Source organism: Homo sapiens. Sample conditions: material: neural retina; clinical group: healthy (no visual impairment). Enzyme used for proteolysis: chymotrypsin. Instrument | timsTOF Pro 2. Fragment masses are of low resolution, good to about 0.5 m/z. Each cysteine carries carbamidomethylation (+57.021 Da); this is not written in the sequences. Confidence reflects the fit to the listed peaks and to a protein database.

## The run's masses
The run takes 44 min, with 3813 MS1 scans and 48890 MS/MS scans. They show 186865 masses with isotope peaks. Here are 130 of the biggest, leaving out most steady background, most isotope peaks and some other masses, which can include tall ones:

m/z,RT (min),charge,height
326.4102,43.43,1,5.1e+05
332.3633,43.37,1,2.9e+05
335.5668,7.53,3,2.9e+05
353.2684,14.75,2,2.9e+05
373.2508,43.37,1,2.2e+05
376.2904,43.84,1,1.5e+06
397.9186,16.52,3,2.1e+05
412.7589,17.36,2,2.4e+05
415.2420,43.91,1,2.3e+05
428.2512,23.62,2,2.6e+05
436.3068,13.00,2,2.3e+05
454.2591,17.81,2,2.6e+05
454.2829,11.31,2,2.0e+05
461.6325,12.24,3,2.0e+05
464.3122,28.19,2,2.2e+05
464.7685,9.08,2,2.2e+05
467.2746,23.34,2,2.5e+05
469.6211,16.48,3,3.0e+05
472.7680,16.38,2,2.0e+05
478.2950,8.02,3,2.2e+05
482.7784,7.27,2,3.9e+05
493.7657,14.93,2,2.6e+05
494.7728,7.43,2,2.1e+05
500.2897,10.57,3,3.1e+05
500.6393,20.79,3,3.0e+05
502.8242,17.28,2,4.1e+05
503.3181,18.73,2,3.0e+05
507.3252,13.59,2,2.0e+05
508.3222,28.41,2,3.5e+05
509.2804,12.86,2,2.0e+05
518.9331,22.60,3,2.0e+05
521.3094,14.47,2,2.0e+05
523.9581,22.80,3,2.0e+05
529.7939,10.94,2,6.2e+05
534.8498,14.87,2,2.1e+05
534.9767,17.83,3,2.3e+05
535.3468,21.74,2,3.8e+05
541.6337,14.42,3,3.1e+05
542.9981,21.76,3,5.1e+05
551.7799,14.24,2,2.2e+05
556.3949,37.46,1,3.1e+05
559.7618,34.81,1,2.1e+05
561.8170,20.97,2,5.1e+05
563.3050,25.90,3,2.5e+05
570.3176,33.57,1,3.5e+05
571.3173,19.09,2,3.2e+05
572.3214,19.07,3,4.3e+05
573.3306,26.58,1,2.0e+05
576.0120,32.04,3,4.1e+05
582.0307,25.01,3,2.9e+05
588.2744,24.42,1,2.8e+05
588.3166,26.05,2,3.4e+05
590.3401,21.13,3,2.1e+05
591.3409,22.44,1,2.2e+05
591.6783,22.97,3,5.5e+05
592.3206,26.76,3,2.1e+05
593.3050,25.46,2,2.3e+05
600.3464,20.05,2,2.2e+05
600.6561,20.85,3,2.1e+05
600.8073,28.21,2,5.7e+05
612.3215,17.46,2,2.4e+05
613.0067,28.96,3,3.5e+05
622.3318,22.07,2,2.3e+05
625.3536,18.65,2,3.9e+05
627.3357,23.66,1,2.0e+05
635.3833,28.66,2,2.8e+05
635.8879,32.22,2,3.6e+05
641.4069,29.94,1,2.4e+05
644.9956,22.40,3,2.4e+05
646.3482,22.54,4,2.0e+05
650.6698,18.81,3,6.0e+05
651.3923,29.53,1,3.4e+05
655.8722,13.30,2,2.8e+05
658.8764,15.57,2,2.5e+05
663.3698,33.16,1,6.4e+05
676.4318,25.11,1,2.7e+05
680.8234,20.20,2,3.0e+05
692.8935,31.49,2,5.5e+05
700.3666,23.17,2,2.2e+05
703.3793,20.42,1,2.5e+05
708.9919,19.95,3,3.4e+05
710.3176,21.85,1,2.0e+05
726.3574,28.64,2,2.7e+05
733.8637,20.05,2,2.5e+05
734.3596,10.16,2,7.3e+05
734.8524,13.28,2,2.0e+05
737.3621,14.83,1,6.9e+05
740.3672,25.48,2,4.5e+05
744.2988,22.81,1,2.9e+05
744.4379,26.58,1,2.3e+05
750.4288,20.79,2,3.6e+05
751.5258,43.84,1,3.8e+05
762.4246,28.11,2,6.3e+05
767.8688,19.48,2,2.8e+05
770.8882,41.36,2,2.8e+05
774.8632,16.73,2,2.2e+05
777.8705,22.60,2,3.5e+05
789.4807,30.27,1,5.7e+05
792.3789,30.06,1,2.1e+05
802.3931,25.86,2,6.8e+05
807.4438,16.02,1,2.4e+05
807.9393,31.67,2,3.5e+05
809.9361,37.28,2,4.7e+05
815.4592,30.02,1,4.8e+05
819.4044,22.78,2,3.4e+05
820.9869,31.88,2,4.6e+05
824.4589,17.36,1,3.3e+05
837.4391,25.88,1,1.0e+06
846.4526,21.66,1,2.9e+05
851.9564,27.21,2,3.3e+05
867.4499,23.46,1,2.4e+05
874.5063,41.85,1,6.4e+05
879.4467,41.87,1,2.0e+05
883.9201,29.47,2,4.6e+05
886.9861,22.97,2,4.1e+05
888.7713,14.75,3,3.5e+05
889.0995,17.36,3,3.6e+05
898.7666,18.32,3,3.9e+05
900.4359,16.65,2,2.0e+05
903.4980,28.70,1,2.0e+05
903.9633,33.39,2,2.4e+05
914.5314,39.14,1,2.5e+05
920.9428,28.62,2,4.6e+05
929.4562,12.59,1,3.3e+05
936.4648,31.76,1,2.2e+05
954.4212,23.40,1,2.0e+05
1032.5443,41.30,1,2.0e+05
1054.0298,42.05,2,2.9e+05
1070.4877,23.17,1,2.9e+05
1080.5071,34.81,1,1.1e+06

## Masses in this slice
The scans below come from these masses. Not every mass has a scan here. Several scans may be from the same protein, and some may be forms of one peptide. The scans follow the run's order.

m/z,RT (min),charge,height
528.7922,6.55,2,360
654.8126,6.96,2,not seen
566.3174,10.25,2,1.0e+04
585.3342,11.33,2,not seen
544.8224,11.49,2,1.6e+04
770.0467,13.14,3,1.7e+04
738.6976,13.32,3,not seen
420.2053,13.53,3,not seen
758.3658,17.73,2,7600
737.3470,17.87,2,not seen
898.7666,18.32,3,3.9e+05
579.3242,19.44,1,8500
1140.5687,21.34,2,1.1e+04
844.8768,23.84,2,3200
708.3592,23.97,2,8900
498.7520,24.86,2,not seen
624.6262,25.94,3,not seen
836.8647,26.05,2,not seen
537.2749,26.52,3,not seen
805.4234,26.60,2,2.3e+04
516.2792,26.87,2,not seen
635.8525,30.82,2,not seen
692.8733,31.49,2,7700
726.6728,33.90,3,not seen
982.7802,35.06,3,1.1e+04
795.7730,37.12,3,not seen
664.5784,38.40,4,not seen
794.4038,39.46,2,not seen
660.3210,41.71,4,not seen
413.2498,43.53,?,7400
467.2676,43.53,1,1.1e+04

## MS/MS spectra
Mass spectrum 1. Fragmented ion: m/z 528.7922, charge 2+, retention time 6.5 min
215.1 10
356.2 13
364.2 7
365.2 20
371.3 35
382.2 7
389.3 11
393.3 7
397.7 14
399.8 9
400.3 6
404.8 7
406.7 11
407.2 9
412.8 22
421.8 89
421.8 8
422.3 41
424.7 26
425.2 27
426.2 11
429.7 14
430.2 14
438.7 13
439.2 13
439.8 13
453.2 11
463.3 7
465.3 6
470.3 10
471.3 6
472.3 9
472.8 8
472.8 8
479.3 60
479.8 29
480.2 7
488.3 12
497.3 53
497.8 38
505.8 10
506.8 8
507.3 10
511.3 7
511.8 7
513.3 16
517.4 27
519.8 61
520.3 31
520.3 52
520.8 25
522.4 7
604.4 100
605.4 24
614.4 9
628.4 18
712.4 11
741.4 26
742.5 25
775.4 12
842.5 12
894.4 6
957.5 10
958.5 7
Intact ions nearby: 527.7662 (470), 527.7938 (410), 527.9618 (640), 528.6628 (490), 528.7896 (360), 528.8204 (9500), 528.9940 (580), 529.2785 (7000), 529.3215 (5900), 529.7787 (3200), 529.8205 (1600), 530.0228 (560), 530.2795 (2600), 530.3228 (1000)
Annotation:
215.1	b2
371.3	y6++
389.3	y3
421.8	y7++
453.2	b4
463.3	b8++
479.3	y8++
517.4	y4
519.8	parent-H2O++
522.4	b5-H2O
604.4	y5
605.4	y5 iso1
741.4	y6
842.5	y7
957.5	y8
958.5	y8 iso1
Assignment: VDTHSKRTL [near certain]
Protein: Vimentin (VIM, P08670)

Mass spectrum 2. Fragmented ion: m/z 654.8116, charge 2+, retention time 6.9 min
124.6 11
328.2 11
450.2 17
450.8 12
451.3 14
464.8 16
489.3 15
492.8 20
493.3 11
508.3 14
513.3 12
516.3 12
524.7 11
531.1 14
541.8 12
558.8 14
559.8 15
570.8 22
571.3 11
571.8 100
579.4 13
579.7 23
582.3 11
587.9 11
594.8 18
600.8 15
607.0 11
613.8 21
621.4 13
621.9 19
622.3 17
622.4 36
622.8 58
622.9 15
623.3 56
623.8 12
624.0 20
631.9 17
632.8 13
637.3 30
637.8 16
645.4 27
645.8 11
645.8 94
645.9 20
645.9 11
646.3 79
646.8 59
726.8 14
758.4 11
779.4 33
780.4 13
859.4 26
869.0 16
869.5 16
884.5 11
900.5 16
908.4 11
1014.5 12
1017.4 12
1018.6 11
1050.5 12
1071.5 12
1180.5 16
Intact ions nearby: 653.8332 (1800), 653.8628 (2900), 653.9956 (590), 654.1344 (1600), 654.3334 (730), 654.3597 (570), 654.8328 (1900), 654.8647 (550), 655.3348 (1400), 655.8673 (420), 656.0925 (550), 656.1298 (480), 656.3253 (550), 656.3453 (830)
Annotation:
450.2	y3
513.3	b5-NH3
579.4	y4
645.8	parent-H2O++
779.4	y6
780.4	y6 iso1
859.4	b8
908.4	y7
1180.5	y10
Assignment: KGTNESLERQM[Oxidation] [near certain]
Protein: Vimentin (VIM, P08670)

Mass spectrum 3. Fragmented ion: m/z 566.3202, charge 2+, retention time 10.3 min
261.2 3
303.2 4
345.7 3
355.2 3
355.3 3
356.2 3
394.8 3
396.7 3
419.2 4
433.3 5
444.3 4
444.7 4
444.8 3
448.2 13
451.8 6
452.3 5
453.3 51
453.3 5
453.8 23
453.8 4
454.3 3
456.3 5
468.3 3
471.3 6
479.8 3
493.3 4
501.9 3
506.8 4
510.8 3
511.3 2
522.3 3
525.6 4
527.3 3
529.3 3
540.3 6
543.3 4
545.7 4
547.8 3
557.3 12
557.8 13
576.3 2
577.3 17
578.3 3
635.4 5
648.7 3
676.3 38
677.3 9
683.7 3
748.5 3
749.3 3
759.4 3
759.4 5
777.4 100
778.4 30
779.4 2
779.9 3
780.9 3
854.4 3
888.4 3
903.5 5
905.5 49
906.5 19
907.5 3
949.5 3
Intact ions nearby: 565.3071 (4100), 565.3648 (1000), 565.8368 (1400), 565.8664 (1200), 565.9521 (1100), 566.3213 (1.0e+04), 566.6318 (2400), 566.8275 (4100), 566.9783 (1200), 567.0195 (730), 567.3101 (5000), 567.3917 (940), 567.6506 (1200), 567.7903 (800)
Annotation:
355.2	b3
448.2	y4
453.3	y8++
456.3	b4
557.3	parent-H2O++
577.3	y5
578.3	y5 iso1
676.3	y6
677.3	y6 iso1
759.4	y7-H2O
777.4	y7
778.4	y7 iso1
888.4	y8-NH3
905.5	y8
906.5	y8 iso1
Assignment: LIKTVETRDG [near certain]
Protein: Vimentin (VIM, P08670)

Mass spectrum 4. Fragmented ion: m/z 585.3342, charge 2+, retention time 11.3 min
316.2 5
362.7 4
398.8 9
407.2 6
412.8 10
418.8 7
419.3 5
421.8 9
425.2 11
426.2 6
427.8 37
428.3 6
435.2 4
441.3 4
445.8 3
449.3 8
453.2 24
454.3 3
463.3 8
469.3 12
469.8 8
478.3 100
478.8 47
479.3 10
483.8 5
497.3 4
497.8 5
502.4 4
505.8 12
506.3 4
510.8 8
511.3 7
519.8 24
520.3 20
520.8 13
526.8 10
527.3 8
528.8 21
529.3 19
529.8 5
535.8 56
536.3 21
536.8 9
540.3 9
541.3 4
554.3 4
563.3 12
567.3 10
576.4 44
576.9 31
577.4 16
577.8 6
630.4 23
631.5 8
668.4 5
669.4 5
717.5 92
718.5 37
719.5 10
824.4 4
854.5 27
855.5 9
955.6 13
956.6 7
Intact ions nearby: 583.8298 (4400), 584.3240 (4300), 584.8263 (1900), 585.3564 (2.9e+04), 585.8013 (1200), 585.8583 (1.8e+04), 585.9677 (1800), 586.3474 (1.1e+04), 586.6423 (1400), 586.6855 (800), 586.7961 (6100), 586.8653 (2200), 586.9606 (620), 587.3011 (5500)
Relative to scan 1, this peptide measures about 113.08 Da heavier. Recurring here: that scan's b4. Moved by the same mass, divided by the ion's charge: scan 1's b8++ to 519.8 (b9++ here), y3 to 502.4 (y4 here), y4 to 630.4 (y5 here), y5 to 717.5 (y6 here), y6 to 854.5 (y7 here).
Annotation:
316.2	b3
412.8	b7++
425.2	a4
427.8	y7++
435.2	b4-H2O
453.2	b4
454.3	b4 iso1
478.3	y8++
502.4	y4
519.8	b9++
535.8	y9++
540.3	b5
541.3	b5 iso1
576.4	parent-H2O++
630.4	y5
631.5	y5 iso1
668.4	b6
717.5	y6
718.5	y6 iso1
824.4	b7
854.5	y7
855.5	y7 iso1
955.6	y8
956.6	y8 iso1
Assignment: VDTHSKRTLL [near certain]
Protein: Vimentin (VIM, P08670)

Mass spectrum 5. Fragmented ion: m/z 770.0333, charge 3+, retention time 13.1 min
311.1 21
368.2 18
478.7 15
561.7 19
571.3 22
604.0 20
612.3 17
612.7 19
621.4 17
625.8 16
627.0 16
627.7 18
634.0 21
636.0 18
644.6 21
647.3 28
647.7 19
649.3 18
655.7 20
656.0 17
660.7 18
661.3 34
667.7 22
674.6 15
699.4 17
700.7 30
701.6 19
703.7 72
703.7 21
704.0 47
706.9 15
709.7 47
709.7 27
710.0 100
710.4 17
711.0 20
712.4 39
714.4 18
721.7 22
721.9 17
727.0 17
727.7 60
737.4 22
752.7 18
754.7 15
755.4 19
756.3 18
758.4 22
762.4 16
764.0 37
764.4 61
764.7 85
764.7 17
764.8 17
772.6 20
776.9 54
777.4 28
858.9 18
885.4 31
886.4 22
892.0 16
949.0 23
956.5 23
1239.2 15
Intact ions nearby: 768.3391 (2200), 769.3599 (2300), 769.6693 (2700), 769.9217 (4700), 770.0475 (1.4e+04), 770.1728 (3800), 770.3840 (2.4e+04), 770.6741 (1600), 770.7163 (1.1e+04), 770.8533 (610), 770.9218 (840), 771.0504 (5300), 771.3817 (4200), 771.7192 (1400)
Annotation:
311.1	y2
368.2	b4-H2O
710.0	b19+++
712.4	y12++
764.4	parent-H2O+++
776.9	b14++
885.4	b8
886.4	b8 iso1
949.0	b17++
956.5	b9
Assignment: EAANRNNDALRQAKQESTEY [very likely]
Protein: Vimentin (VIM, P08670)

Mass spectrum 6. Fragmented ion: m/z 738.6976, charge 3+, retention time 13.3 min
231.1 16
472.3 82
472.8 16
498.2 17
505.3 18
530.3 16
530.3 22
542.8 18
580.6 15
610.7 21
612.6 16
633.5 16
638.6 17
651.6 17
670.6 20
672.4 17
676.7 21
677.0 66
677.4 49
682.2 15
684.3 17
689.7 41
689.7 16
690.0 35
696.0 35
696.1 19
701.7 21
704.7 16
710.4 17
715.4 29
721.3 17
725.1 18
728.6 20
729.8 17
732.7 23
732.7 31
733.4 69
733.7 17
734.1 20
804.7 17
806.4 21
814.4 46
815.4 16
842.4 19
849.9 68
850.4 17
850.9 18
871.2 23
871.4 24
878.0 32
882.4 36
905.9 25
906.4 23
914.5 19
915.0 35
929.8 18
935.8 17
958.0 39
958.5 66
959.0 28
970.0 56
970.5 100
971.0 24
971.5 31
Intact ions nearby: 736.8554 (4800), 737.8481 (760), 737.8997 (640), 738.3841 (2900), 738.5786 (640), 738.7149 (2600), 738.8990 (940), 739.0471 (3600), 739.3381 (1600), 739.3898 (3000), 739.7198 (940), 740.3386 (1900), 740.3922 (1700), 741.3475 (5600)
Annotation:
472.3	y8++
498.2	b5-H2O
677.0	y18+++
689.7	b19+++
728.6	b14++
732.7	parent-H2O+++
806.4	b15++
814.4	y14++
849.9	y15++
915.0	y16++
958.5	y17++
970.5	b18++
Assignment: ADLSEAANRNNDALRQAKQE [near certain]
Protein: Vimentin (VIM, P08670)

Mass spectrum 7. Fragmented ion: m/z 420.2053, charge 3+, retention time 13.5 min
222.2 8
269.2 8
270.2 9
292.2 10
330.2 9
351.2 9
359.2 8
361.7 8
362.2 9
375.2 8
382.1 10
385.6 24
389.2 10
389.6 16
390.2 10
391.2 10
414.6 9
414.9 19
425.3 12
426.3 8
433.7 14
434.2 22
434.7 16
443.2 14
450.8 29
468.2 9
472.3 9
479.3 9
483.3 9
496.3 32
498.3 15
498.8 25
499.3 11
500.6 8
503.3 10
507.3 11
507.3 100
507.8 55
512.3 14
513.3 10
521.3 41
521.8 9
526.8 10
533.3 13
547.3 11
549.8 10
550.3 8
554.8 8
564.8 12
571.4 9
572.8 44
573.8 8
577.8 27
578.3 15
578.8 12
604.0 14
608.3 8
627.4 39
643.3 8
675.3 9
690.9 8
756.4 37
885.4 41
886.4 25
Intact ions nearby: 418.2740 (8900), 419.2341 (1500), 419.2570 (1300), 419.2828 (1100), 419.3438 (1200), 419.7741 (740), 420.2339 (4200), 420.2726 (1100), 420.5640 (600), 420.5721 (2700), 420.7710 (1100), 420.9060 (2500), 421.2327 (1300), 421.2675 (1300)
Annotation:
269.2	y2
414.6	parent-H2O+++
425.3	y3
443.2	y7++
479.3	y4-NH3
496.3	y4
503.3	b4
507.3	y8++
572.8	y9++
627.4	y5
756.4	y6
885.4	y7
886.4	y7 iso1
Assignment: NMKEEMARHL [near certain]
Protein: Vimentin (VIM, P08670)

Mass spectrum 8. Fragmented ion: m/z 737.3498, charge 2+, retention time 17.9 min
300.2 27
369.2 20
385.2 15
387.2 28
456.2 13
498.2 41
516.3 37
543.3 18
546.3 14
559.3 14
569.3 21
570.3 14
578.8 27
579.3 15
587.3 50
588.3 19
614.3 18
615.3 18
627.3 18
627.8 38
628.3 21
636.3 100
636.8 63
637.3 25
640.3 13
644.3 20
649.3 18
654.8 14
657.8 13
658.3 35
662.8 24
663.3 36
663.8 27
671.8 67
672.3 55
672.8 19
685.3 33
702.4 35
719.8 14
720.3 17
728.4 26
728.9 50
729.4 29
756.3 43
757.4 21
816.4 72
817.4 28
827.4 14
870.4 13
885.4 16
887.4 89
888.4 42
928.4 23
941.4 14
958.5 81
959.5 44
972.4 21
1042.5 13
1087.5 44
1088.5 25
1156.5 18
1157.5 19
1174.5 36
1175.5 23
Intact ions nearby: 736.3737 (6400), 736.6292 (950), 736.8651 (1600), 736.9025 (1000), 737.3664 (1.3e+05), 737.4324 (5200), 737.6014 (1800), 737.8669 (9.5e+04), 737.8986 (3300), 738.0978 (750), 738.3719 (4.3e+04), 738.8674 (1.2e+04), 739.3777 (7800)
Annotation:
300.2	b3
369.2	b4-H2O
387.2	b4
498.2	b5-H2O
516.3	b5
546.3	y5
559.3	a6
569.3	b6-H2O
578.8	b11++ or y11-H2O++
587.3	b6
588.3	b6 iso1
636.3	b12++
640.3	b7-H2O
644.3	y12++
658.3	b7
671.8	b13++
702.4	y6
728.4	parent-H2O++
816.4	y7
817.4	y7 iso1
870.4	y8-NH3
887.4	y8
888.4	y8 iso1
928.4	b9
941.4	y9-NH3
958.5	y9
959.5	y9 iso1
1042.5	b10
1087.5	y10
1088.5	y10 iso1
1156.5	b11
1157.5	y11-NH3
1174.5	y11
1175.5	y11 iso1
Assignment: ADLSEAANRNNDAL [near certain]
Protein: Vimentin (VIM, P08670)

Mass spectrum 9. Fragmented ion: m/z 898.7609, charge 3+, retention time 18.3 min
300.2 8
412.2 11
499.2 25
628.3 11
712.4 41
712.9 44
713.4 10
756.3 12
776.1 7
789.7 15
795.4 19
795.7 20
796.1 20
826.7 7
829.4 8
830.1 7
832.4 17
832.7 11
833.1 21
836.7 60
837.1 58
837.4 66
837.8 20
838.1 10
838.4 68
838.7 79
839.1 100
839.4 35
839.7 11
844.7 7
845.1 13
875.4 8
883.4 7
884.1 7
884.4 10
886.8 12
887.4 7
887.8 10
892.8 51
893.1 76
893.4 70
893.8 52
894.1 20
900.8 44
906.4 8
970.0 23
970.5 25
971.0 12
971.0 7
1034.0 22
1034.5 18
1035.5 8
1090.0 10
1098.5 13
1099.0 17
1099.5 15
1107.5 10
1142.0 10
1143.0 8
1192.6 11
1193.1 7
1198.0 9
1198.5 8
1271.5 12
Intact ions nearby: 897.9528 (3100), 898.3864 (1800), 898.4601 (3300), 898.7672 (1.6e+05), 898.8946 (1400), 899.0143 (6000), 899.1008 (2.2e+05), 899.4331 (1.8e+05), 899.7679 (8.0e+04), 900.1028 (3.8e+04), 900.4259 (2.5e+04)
Relative to scan 5, this peptide measures about 386.18 Da heavier. The peaks in common include scan 5's y12++. Shifted by that mass, divided by the ion's charge: that scan's b8 to 1271.5 (b12 here), b14++ to 970.0 (b18++ here), b17++ to 1142.0 (b21++ here), b19+++ to 838.7 (b23+++ here).
Annotation:
300.2	b3
412.2	y3
499.2	y4
628.3	y5
712.4	y12++
756.3	y6
795.7	b22+++
826.7	y14++
836.7	y22+++
838.7	b23+++
884.1	y15++
884.4	y7
893.1	parent-H2O+++
970.0	b18++
1034.0	b19++
1099.0	b20++
1142.0	b21++
1192.6	b22++
1198.0	y21++
1271.5	b12
Assignment: ADLSEAANRNNDALRQAKQESTEY [very likely]
Protein: Vimentin (VIM, P08670)

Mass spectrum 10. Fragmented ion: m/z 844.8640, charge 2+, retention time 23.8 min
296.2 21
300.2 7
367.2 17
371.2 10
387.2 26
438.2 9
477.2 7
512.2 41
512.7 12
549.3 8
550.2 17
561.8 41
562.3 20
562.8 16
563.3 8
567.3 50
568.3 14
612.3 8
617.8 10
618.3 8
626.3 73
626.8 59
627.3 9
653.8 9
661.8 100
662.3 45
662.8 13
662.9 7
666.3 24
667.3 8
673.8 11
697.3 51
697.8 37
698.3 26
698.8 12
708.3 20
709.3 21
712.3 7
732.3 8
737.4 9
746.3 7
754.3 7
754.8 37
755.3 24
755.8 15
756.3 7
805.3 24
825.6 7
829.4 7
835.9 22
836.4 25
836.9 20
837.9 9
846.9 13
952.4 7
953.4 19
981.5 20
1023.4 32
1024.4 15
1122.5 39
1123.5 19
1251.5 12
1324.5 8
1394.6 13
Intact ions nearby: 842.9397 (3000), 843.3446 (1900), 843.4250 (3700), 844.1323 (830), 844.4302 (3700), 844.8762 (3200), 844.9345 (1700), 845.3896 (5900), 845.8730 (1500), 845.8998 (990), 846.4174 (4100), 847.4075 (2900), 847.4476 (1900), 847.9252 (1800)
Annotation:
296.2	y2
367.2	y3
438.2	y4
512.2	b8++
549.3	y5-H2O
550.2	y5-NH3
561.8	b9++
562.3	b4
567.3	y5
568.3	y5 iso1
626.3	b10++
661.8	b11++
666.3	y6
667.3	y6 iso1
697.3	b12++
737.4	y7
754.3	b13++
805.3	b6
835.9	parent-H2O++
952.4	b7
981.5	y9-NH3
1023.4	b8
1024.4	b8 iso1
1122.5	b9
1123.5	b9 iso1
1251.5	b10
Assignment: REM[Oxidation]EENFAVEAANY [near certain]
Protein: Vimentin (VIM, P08670)

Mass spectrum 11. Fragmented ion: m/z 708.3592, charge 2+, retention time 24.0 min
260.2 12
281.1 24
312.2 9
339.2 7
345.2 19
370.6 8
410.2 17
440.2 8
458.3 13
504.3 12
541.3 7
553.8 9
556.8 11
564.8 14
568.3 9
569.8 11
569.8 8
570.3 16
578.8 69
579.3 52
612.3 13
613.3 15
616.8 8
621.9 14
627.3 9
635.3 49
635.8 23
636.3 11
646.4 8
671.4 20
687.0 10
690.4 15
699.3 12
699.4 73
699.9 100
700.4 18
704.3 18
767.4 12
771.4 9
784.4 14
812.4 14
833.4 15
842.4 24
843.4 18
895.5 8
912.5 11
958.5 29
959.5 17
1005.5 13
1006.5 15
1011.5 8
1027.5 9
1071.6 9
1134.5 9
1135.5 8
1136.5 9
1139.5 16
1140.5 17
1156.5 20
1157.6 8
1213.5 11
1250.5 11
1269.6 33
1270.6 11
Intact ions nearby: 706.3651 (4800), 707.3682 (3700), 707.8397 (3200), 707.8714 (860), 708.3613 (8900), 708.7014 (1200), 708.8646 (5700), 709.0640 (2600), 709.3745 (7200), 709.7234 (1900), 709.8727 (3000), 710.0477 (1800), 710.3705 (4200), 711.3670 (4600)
Annotation:
260.2	y2
345.2	b3
440.2	b4-H2O
458.3	b4
504.3	y4
569.8	b10-H2O++
578.8	b10++
635.3	b11++ or y11-H2O++
671.4	b6
699.4	parent-H2O++
767.4	b7-NH3
784.4	b7
895.5	b8-NH3
912.5	b8
958.5	y8
959.5	y8 iso1
1027.5	b9
1071.6	y9
1139.5	b10-NH3
1156.5	b10
1157.6	b10 iso1
1269.6	b11
Assignment: QDTIGRLQDEIQ [near certain]
Protein: Vimentin (VIM, P08670)

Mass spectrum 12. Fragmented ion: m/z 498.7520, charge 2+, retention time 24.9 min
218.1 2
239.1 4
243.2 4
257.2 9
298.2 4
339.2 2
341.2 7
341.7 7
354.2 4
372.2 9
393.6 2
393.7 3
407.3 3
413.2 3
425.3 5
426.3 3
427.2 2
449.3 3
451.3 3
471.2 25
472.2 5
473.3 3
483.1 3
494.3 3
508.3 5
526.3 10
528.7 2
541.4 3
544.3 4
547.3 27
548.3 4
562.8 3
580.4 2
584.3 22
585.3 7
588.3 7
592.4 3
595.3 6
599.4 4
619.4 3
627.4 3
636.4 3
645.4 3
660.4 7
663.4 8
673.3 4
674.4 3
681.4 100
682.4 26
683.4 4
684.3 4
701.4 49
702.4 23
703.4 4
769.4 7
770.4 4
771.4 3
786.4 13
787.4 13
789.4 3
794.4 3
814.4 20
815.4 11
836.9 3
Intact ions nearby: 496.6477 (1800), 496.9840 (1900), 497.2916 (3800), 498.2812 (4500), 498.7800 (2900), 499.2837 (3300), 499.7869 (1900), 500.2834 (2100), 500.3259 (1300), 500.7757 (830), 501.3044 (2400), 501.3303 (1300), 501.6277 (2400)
Annotation:
239.1	y2-H2O
257.2	y2
298.2	b3-H2O
354.2	y3-H2O
372.2	y3
413.2	b4
471.2	y4
472.2	y4 iso1
508.3	b5-H2O
526.3	b5
584.3	y5
585.3	y5 iso1
663.4	y6-H2O
681.4	y6
682.4	y6 iso1
794.4	y7
Assignment: DSLPLVDTH [near certain]
Protein: Vimentin (VIM, P08670)

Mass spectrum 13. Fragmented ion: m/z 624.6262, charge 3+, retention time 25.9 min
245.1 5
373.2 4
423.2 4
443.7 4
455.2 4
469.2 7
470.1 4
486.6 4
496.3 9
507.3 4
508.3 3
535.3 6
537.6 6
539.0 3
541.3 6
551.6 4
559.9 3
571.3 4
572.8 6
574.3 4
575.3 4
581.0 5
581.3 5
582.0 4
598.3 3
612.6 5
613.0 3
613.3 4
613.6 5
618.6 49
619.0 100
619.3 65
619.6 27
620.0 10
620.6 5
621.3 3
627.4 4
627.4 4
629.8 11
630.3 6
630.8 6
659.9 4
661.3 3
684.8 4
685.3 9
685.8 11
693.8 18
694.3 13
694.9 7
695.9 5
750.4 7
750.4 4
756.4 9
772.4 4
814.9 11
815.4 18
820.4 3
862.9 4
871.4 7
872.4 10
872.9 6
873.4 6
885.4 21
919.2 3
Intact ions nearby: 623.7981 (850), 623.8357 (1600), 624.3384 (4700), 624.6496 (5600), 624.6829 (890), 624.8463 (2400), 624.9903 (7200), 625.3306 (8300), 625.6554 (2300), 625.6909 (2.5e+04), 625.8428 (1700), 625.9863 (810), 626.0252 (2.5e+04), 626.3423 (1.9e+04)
Against scan 7, the neutral mass is about 613.26 Da heavier. Recurring here: that scan's y4, y5, y6, y7, y8++ and y9++.
Annotation:
373.2	b3
496.3	y4
507.3	y8++
572.8	y9++
619.0	parent-H2O+++
627.4	y5
629.8	y10++
693.8	y11++
750.4	y12++
756.4	y6
814.9	y13++
872.4	y14++
885.4	y7
Assignment: QDEIQNMKEEMARHL [near certain]
Protein: Vimentin (VIM, P08670)

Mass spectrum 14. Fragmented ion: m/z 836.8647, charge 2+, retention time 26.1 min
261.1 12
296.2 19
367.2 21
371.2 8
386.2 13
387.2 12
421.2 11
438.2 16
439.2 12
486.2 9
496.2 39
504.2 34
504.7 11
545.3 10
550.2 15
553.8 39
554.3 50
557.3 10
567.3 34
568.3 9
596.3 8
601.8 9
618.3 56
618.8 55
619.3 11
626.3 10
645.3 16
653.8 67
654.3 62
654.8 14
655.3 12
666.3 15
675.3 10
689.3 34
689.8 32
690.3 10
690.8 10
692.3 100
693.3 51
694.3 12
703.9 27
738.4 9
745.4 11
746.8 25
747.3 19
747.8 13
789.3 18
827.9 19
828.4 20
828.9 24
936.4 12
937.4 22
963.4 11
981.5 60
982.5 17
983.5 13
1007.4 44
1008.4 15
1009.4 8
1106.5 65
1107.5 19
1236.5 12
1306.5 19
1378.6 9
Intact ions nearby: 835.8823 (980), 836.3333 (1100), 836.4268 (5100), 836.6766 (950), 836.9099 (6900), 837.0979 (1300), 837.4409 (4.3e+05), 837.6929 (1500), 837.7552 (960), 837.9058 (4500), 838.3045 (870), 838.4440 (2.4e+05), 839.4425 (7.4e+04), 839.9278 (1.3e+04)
Compared with scan 10, the neutral mass is about 16.00 Da lighter. Recurring here: that scan's y2, y3, y4, y5 and y6. Moved by the same mass, divided by the ion's charge: scan 10's b6 to 789.3, b7 to 936.4, b8 to 1007.4, b8++ to 504.2, b9 to 1106.5.
Annotation:
296.2	y2
367.2	y3
421.2	y4-NH3
438.2	y4
504.2	b8++
550.2	y5-NH3
553.8	b9++
567.3	y5
568.3	y5 iso1
618.3	b10++
653.8	b11++
666.3	y6
675.3	b5
689.3	b12++
789.3	b6
827.9	parent-H2O++
936.4	b7
981.5	y9-NH3
982.5	y9-NH3 iso1
1007.4	b8
1008.4	b8 iso1
1106.5	b9
1107.5	b9 iso1
1306.5	b11
Assignment: REMEENFAVEAANY [near certain]
Protein: Vimentin (VIM, P08670)

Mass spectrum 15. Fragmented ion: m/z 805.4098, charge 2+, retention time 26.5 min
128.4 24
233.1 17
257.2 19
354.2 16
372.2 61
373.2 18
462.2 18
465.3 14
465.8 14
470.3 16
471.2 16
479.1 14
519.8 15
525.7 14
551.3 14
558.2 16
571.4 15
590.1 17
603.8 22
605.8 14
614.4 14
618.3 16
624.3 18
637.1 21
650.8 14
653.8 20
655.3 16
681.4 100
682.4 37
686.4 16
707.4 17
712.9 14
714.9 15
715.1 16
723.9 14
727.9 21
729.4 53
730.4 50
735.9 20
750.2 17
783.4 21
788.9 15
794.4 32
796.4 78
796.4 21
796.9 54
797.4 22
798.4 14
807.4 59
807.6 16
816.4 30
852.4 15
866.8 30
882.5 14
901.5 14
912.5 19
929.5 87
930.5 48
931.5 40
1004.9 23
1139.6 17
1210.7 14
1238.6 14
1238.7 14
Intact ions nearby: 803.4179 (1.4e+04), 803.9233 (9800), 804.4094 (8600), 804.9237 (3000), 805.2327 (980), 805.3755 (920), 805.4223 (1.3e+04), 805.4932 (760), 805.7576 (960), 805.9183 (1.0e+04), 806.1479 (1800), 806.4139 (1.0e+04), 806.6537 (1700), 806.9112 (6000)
Relative to scan 12, the neutral mass is about 613.32 Da heavier. Shared peaks include scan 12's y2, y3, y4, y6 and y7. Shifted by that mass: scan 12's b5 to 1139.6 (b10 here).
Annotation:
257.2	y2
354.2	y3-H2O
372.2	y3
373.2	y3 iso1
465.3	b8++
471.2	y4
614.4	b5
681.4	y6
682.4	y6 iso1
729.4	b6
794.4	y7
796.4	parent-H2O++
816.4	b7
901.5	a8
912.5	b8-NH3
929.5	b8
930.5	b8 iso1
1139.6	b10
1210.7	a11
1238.6	b11
Assignment: RETNLDSLPLVDTH [near certain]
Protein: Vimentin (VIM, P08670)

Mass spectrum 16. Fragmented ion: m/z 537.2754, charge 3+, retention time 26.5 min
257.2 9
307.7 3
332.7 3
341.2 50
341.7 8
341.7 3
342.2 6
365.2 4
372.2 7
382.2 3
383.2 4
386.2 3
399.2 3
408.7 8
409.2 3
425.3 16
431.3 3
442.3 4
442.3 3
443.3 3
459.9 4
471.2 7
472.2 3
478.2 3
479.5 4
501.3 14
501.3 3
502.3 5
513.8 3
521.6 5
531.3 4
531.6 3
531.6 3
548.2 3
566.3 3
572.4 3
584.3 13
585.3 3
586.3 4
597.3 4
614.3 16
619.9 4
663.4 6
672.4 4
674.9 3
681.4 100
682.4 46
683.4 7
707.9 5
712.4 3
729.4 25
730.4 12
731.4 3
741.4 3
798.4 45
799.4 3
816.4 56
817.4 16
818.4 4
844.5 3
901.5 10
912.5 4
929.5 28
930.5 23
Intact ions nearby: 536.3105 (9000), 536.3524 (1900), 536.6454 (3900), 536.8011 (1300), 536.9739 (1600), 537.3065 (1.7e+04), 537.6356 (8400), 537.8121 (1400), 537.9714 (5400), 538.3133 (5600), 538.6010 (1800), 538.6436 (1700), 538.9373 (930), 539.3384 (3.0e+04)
Same neutral mass as scan 15, at another charge and at about the same time. The peaks in common include scan 15's b5, b6, b7, b8, y2, y3, y4 and y6.
Annotation:
257.2	y2
341.2	y6++
372.2	y3
408.7	b7++
471.2	y4
472.2	y4 iso1
501.3	b4
513.8	b9++
566.3	y5-H2O
584.3	y5
585.3	y5 iso1
597.3	b5-NH3
614.3	b5
619.9	b11++
681.4	y6
682.4	y6 iso1
712.4	b6-NH3
729.4	b6
730.4	b6 iso1
798.4	b7-H2O
816.4	b7
817.4	b7 iso1
901.5	a8
929.5	b8
Assignment: RETNLDSLPLVDTH [near certain]
Protein: Vimentin (VIM, P08670)

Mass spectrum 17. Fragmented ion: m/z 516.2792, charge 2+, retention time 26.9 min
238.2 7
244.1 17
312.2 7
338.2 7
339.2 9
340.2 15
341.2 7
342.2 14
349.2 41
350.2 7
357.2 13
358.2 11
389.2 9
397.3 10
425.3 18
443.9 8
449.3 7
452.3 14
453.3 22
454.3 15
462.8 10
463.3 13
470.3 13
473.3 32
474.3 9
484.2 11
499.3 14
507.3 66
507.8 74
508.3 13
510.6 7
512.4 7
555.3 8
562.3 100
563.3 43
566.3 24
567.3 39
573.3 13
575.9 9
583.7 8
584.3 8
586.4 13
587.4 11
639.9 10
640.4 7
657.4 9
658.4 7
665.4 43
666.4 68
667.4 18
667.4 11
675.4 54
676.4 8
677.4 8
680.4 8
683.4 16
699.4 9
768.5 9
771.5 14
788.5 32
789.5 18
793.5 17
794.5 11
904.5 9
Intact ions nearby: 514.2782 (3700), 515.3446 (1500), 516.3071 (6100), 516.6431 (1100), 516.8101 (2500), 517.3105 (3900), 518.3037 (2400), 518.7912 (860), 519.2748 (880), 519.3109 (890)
Annotation:
244.1	b2
338.2	y6++
339.2	b3-H2O
340.2	b3-NH3
349.2	y3
350.2	y3 iso1
357.2	b3
452.3	b4-H2O or y8++
453.3	b4-NH3
470.3	b4
507.3	parent-H2O++
562.3	y5
563.3	y5 iso1
566.3	b5-H2O
567.3	b5-NH3
584.3	b5
665.4	b6-H2O
666.4	b6-NH3
667.4	b6-NH3 iso1
675.4	y6
676.4	y6 iso1
683.4	b6
771.5	y7-NH3
788.5	y7
789.5	y7 iso1
793.5	b7-H2O
Assignment: QDLLNVKMA [near certain]
Protein: Vimentin (VIM, P08670) (or a close relative)

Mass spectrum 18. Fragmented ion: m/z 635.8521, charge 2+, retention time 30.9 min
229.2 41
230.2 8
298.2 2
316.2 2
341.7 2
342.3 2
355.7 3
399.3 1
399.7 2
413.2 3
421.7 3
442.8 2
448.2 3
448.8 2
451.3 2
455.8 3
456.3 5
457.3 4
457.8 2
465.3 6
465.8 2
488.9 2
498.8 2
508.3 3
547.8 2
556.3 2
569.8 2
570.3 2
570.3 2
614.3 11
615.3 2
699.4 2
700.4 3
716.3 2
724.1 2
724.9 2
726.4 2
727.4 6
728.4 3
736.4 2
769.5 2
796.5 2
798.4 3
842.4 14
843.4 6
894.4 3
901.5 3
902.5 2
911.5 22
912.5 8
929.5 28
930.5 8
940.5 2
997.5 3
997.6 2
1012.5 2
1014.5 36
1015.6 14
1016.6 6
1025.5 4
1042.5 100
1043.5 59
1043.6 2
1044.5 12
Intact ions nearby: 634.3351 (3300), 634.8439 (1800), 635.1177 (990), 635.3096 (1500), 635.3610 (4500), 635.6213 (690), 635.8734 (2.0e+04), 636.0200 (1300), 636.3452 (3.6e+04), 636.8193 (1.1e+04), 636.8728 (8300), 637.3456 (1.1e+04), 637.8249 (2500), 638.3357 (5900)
Annotation:
229.2	y2
342.3	y3
614.3	b5
615.3	b5 iso1
727.4	b6
728.4	b6 iso1
842.4	b7
843.4	b7 iso1
901.5	a8
911.5	b8-H2O
929.5	b8
930.5	b8 iso1
1014.5	a9
1025.5	b9-NH3
1042.5	b9
1043.5	b9 iso1
Assignment: LRETNLDSLPL [near certain]
Protein: Vimentin (VIM, P08670)

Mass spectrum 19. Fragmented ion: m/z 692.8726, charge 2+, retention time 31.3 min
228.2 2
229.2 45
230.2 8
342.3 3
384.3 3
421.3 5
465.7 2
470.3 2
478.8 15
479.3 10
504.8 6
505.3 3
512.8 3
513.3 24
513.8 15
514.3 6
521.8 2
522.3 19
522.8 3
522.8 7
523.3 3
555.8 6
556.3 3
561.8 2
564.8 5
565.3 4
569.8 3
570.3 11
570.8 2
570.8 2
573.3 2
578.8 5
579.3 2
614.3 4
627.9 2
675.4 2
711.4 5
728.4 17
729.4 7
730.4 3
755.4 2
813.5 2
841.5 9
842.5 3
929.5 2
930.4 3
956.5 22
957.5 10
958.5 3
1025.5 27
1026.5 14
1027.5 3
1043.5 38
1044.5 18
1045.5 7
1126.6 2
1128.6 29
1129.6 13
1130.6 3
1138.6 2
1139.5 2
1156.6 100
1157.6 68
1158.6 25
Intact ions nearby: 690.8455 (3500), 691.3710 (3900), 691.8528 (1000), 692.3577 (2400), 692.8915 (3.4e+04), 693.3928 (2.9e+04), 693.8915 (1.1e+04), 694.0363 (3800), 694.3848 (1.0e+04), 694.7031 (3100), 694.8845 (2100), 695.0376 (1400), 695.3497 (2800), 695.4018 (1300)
Compared with scan 18, the neutral mass is about 114.04 Da heavier. Shared peaks include that scan's y2 and y3. Moved by the same mass: that scan's b5 to 728.4 (b6 here), b6 to 841.5 (b7 here), b7 to 956.5 (b8 here), b8 to 1043.5 (b9 here), b9 to 1156.6 (b10 here).
Annotation:
228.2	b2
229.2	y2
342.3	y3
384.3	b3
478.8	b8++
513.3	b4
522.3	b9++
614.3	b5
711.4	b6-NH3
728.4	b6
729.4	b6 iso1
813.5	a7
841.5	b7
842.5	b7 iso1
956.5	b8
957.5	b8 iso1
1025.5	b9-H2O
1043.5	b9
1044.5	b9 iso1
1128.6	a10
1138.6	b10-H2O
1156.6	b10
1157.6	y10
1158.6	y10 iso1
Assignment: NLRETNLDSLPL [near certain]
Protein: Vimentin (VIM, P08670)

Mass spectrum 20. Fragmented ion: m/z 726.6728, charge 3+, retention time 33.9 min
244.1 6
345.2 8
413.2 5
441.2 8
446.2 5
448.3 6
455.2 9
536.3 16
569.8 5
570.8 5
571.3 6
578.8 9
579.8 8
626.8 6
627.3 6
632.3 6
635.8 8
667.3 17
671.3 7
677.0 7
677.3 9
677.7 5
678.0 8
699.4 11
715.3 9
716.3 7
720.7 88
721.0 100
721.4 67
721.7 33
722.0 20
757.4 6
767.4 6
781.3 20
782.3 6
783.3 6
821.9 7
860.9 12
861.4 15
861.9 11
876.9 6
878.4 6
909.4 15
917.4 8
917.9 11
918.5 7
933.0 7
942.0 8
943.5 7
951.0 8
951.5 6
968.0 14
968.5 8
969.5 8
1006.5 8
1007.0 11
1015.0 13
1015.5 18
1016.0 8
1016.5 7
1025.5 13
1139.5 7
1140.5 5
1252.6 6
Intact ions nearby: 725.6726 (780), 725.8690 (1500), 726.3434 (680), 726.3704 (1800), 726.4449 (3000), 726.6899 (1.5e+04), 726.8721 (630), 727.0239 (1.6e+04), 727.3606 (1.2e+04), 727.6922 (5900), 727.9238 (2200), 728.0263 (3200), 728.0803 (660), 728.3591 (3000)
Relative to scan 11, the neutral mass is about 762.29 Da heavier. The peaks in common include that scan's b3, b6 and b10++.
Annotation:
244.1	b2
345.2	b3
441.2	b4-NH3
455.2	y7++
536.3	y4
569.8	b10-H2O++
578.8	b10++
667.3	y5
671.3	b6
677.3	b17+++
699.4	b12++
721.0	parent-H2O+++
767.4	b7-NH3
781.3	y6
782.3	y6 iso1
821.9	b14++
860.9	y14++
876.9	b15-H2O++
909.4	y7
917.4	y15++
968.0	y16++
1006.5	b17-NH3++ or b17-H2O++
1015.5	b17++
1025.5	y17++
1139.5	b10-NH3
1140.5	b10-NH3 iso1
1252.6	b11-NH3
Assignment: QDTIGRLQDEIQNMKEEM [near certain]
Protein: Vimentin (VIM, P08670)

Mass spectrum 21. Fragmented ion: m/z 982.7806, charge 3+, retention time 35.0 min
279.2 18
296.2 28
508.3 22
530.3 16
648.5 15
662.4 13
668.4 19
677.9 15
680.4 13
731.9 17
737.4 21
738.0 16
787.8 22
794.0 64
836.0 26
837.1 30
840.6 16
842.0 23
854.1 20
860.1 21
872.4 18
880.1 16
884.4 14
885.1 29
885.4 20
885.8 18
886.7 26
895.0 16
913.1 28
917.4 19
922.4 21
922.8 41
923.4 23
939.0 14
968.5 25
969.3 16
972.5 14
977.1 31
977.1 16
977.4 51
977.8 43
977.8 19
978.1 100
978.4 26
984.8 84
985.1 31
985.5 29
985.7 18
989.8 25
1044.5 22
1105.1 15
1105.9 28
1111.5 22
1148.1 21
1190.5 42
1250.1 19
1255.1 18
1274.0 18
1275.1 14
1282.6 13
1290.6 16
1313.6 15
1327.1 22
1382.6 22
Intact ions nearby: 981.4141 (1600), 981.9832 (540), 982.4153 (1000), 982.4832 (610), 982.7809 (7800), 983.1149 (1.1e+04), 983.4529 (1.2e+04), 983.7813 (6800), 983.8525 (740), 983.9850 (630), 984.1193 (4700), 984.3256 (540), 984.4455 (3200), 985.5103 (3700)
Compared with scan 14, the neutral mass is about 1273.61 Da heavier. Shared peaks include that scan's y2. Moved by the same mass, divided by the ion's charge: that scan's b9++ to 1190.5 (b20++ here), b10++ to 1255.1 (b21++ here), b11++ to 1290.6 (b22++ here).
Annotation:
279.2	y2-NH3
296.2	y2
508.3	b9++
530.3	b5
737.4	y7
794.0	b20+++
837.1	y14++
884.4	y8
922.8	b24+++
977.1	parent-H2O+++
1044.5	y17++
1105.9	b18++
1190.5	b20++
1255.1	b21++
1274.0	y21++
1290.6	b22++
Assignment: KGTNESLERQMREMEENFAVEAANY [very likely]
Protein: Vimentin (VIM, P08670)

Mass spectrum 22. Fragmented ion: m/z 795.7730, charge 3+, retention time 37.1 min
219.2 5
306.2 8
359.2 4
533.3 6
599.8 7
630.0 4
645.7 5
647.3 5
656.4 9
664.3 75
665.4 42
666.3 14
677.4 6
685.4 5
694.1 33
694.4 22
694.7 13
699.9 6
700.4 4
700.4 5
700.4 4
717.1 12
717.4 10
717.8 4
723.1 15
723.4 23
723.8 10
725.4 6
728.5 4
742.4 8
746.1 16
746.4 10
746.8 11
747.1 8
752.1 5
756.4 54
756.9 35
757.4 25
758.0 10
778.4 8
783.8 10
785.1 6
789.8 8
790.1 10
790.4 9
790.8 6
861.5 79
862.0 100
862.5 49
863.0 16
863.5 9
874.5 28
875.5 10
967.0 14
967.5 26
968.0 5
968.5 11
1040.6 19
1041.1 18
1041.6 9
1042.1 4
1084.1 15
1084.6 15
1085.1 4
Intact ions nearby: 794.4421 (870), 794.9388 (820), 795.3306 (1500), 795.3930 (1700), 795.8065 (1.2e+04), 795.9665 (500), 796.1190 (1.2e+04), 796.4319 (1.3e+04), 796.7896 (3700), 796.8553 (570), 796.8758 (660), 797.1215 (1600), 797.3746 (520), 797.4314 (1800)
Annotation:
219.2	y2
306.2	y3
599.8	b10++
656.4	b11++
664.3	y6
665.4	y6 iso1
694.1	b18+++
699.9	b12++
723.4	b19+++
756.4	b13++
790.1	parent-H2O+++
861.5	b15++
874.5	y8
875.5	y8 iso1
967.5	b17++
1040.6	b18++
1084.1	b19++
Assignment: RKLLEGEESRISLPLPNFSSL [very likely]
Protein: Vimentin (VIM, P08670)

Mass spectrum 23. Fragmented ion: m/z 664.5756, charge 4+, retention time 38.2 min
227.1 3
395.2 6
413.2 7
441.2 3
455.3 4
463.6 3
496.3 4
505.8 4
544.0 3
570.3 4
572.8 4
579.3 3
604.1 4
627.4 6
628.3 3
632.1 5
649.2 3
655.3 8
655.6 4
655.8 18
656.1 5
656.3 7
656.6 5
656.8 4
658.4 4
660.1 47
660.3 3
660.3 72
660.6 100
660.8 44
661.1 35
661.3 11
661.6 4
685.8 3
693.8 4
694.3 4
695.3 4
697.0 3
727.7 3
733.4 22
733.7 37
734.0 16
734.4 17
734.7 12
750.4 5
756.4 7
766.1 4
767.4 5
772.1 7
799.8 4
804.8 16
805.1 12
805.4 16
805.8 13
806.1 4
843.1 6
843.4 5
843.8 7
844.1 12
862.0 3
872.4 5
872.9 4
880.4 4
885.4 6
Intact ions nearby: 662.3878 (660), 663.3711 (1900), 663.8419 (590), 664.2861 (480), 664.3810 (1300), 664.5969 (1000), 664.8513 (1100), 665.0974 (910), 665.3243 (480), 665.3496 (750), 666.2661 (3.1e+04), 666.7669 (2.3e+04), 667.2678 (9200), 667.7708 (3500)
Relative to scan 13, this peptide measures about 783.42 Da heavier. Shared peaks include scan 13's y4, y5, y7 and y11++.
Annotation:
496.3	y4
627.4	y5
628.3	y5 iso1
660.3	parent-H2O++++
693.8	y11++
733.7	y18+++
804.8	y20+++
885.4	y7
Assignment: QDTIGRLQDEIQNMKEEMARHL [near certain]
Protein: Vimentin (VIM, P08670)

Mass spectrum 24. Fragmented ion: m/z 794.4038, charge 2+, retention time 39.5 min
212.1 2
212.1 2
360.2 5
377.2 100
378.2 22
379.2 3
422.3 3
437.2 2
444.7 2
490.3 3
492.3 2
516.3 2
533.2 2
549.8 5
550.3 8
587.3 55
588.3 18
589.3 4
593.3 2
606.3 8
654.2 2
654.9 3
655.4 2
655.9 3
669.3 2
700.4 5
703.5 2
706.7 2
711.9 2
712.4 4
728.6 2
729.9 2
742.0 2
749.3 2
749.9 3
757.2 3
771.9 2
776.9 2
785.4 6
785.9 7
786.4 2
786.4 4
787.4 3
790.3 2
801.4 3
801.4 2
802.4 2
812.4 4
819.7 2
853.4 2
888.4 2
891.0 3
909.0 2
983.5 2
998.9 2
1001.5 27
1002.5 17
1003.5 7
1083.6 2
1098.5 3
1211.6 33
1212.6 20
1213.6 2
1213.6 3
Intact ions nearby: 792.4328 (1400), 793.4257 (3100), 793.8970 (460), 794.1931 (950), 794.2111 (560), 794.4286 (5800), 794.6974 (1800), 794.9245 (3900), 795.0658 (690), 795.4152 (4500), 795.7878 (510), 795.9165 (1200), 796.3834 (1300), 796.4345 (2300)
Annotation:
360.2	y3-NH3
377.2	y3
378.2	y3 iso1
490.3	y4
587.3	y5
588.3	y5 iso1
606.3	b11++
700.4	y6
785.4	parent-H2O++
801.4	b7
888.4	b8
983.5	b9-H2O
1001.5	b9
1002.5	b9 iso1
1098.5	b10
1211.6	b11
1212.6	b11 iso1
Assignment: EGEESRISLPLPNF [near certain]
Protein: Vimentin (VIM, P08670)

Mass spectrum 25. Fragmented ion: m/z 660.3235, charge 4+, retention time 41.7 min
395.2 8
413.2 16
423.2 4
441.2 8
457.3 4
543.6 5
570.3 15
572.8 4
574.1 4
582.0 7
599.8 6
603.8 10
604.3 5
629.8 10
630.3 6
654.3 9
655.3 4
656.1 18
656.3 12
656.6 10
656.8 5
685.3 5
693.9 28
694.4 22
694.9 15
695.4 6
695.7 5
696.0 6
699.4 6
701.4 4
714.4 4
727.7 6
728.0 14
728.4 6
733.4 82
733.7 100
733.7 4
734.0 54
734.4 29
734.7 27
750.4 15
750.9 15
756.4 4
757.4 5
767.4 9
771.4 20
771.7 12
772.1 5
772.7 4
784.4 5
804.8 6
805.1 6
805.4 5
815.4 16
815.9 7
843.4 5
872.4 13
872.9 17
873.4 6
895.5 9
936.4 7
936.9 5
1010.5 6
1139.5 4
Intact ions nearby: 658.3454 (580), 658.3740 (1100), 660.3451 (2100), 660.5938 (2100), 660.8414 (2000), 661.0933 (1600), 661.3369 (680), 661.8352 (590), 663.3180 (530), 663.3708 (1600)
Against scan 13, the neutral mass is about 766.41 Da heavier. Shared peaks include that scan's y6, y10++, y11++ and y14++. Shifted by that mass: scan 13's b3 to 1139.5 (b10 here).
Annotation:
413.2	a4
423.2	b4-H2O
441.2	b4
570.3	b10++
629.8	y10++
654.3	b6
655.3	b6 iso1
656.1	parent-H2O++++
693.9	y11++
733.7	y18+++
750.4	y12++ or b7-NH3
756.4	y6
767.4	b7
771.4	y19+++
872.4	y14++
895.5	b8
936.4	y15++
1010.5	b9
1139.5	b10
Assignment: [Gln->pyro-Glu]-QDTIGRLQDEIQNMKEEMARHL [near certain]
Protein: Vimentin (VIM, P08670)

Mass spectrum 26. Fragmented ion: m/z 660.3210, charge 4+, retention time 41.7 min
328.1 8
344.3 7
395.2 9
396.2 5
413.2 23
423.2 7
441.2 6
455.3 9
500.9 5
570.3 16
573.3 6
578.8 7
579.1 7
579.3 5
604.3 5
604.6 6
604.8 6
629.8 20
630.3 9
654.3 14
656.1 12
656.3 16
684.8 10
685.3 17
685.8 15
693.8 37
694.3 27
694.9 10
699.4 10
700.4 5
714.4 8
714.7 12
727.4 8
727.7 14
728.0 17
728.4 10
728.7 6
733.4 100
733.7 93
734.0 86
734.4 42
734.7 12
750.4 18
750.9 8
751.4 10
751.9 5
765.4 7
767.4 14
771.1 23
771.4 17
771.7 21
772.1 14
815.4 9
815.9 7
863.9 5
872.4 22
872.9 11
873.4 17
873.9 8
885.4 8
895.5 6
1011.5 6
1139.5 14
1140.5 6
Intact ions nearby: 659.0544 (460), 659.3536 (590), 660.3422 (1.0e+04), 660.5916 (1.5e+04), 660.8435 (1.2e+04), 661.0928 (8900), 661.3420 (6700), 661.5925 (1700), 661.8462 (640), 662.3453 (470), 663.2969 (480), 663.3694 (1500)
The same precursor as scan 25 and at about the same time. Recurring here: that scan's b8, b10, b10++, y10++, y11++, y14++, y18+++ and y19+++.
Annotation:
328.1	b3
413.2	a4
423.2	b4-H2O
441.2	b4
570.3	b10++
629.8	y10++
654.3	b6
656.1	parent-H2O++++
693.8	y11++
714.7	y17+++
733.4	y18+++
750.4	y12++ or b7-NH3
767.4	b7
771.4	y19+++
872.4	y14++
885.4	y7
895.5	b8
1139.5	b10
1140.5	b10 iso1
Assignment: [Gln->pyro-Glu]-QDTIGRLQDEIQNMKEEMARHL [near certain]
Protein: Vimentin (VIM, P08670)

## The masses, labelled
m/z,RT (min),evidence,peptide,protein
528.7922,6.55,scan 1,VDTHSKRTL,VIM
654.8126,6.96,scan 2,KGTNESLERQM[Oxidation],VIM
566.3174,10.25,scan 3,LIKTVETRDG,VIM
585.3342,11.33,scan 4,VDTHSKRTLL,VIM
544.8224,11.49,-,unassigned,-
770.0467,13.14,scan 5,EAANRNNDALRQAKQESTEY,VIM
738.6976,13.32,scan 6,ADLSEAANRNNDALRQAKQE,VIM
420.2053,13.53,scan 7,NMKEEMARHL,VIM
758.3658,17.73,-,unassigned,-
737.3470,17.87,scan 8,ADLSEAANRNNDAL,VIM
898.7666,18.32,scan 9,ADLSEAANRNNDALRQAKQESTEY,VIM
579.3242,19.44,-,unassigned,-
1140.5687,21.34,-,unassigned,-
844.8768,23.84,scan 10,REM[Oxidation]EENFAVEAANY,VIM
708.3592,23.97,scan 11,QDTIGRLQDEIQ,VIM
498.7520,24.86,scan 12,DSLPLVDTH,VIM
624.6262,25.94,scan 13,QDEIQNMKEEMARHL,VIM
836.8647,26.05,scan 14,REMEENFAVEAANY,VIM
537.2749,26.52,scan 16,RETNLDSLPLVDTH,VIM
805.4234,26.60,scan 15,RETNLDSLPLVDTH,VIM
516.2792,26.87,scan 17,QDLLNVKMA,VIM (or a close relative)
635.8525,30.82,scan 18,LRETNLDSLPL,VIM
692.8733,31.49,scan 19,NLRETNLDSLPL,VIM
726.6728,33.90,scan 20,QDTIGRLQDEIQNMKEEM,VIM
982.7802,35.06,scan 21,KGTNESLERQMREMEENFAVEAANY,VIM
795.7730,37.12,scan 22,RKLLEGEESRISLPLPNFSSL,VIM
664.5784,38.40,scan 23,QDTIGRLQDEIQNMKEEMARHL,VIM
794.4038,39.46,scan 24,EGEESRISLPLPNF,VIM
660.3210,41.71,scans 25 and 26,[Gln->pyro-Glu]-QDTIGRLQDEIQNMKEEMARHL,VIM
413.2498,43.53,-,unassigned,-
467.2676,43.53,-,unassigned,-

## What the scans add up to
- Scans 1, 2, 3, 4, 5, 6, 7, 8, 9, 10, 11, 12, 13, 14, 15, 16, 17, 18, 19, 20, 21, 22, 23, 24, 25 and 26: 22 peptides of Vimentin (VIM, P08670). These scans cover residues 296-319, 334-380, 384-392 and 401-452 of its 466 residues. 1 of the peptides could also come from a close relative.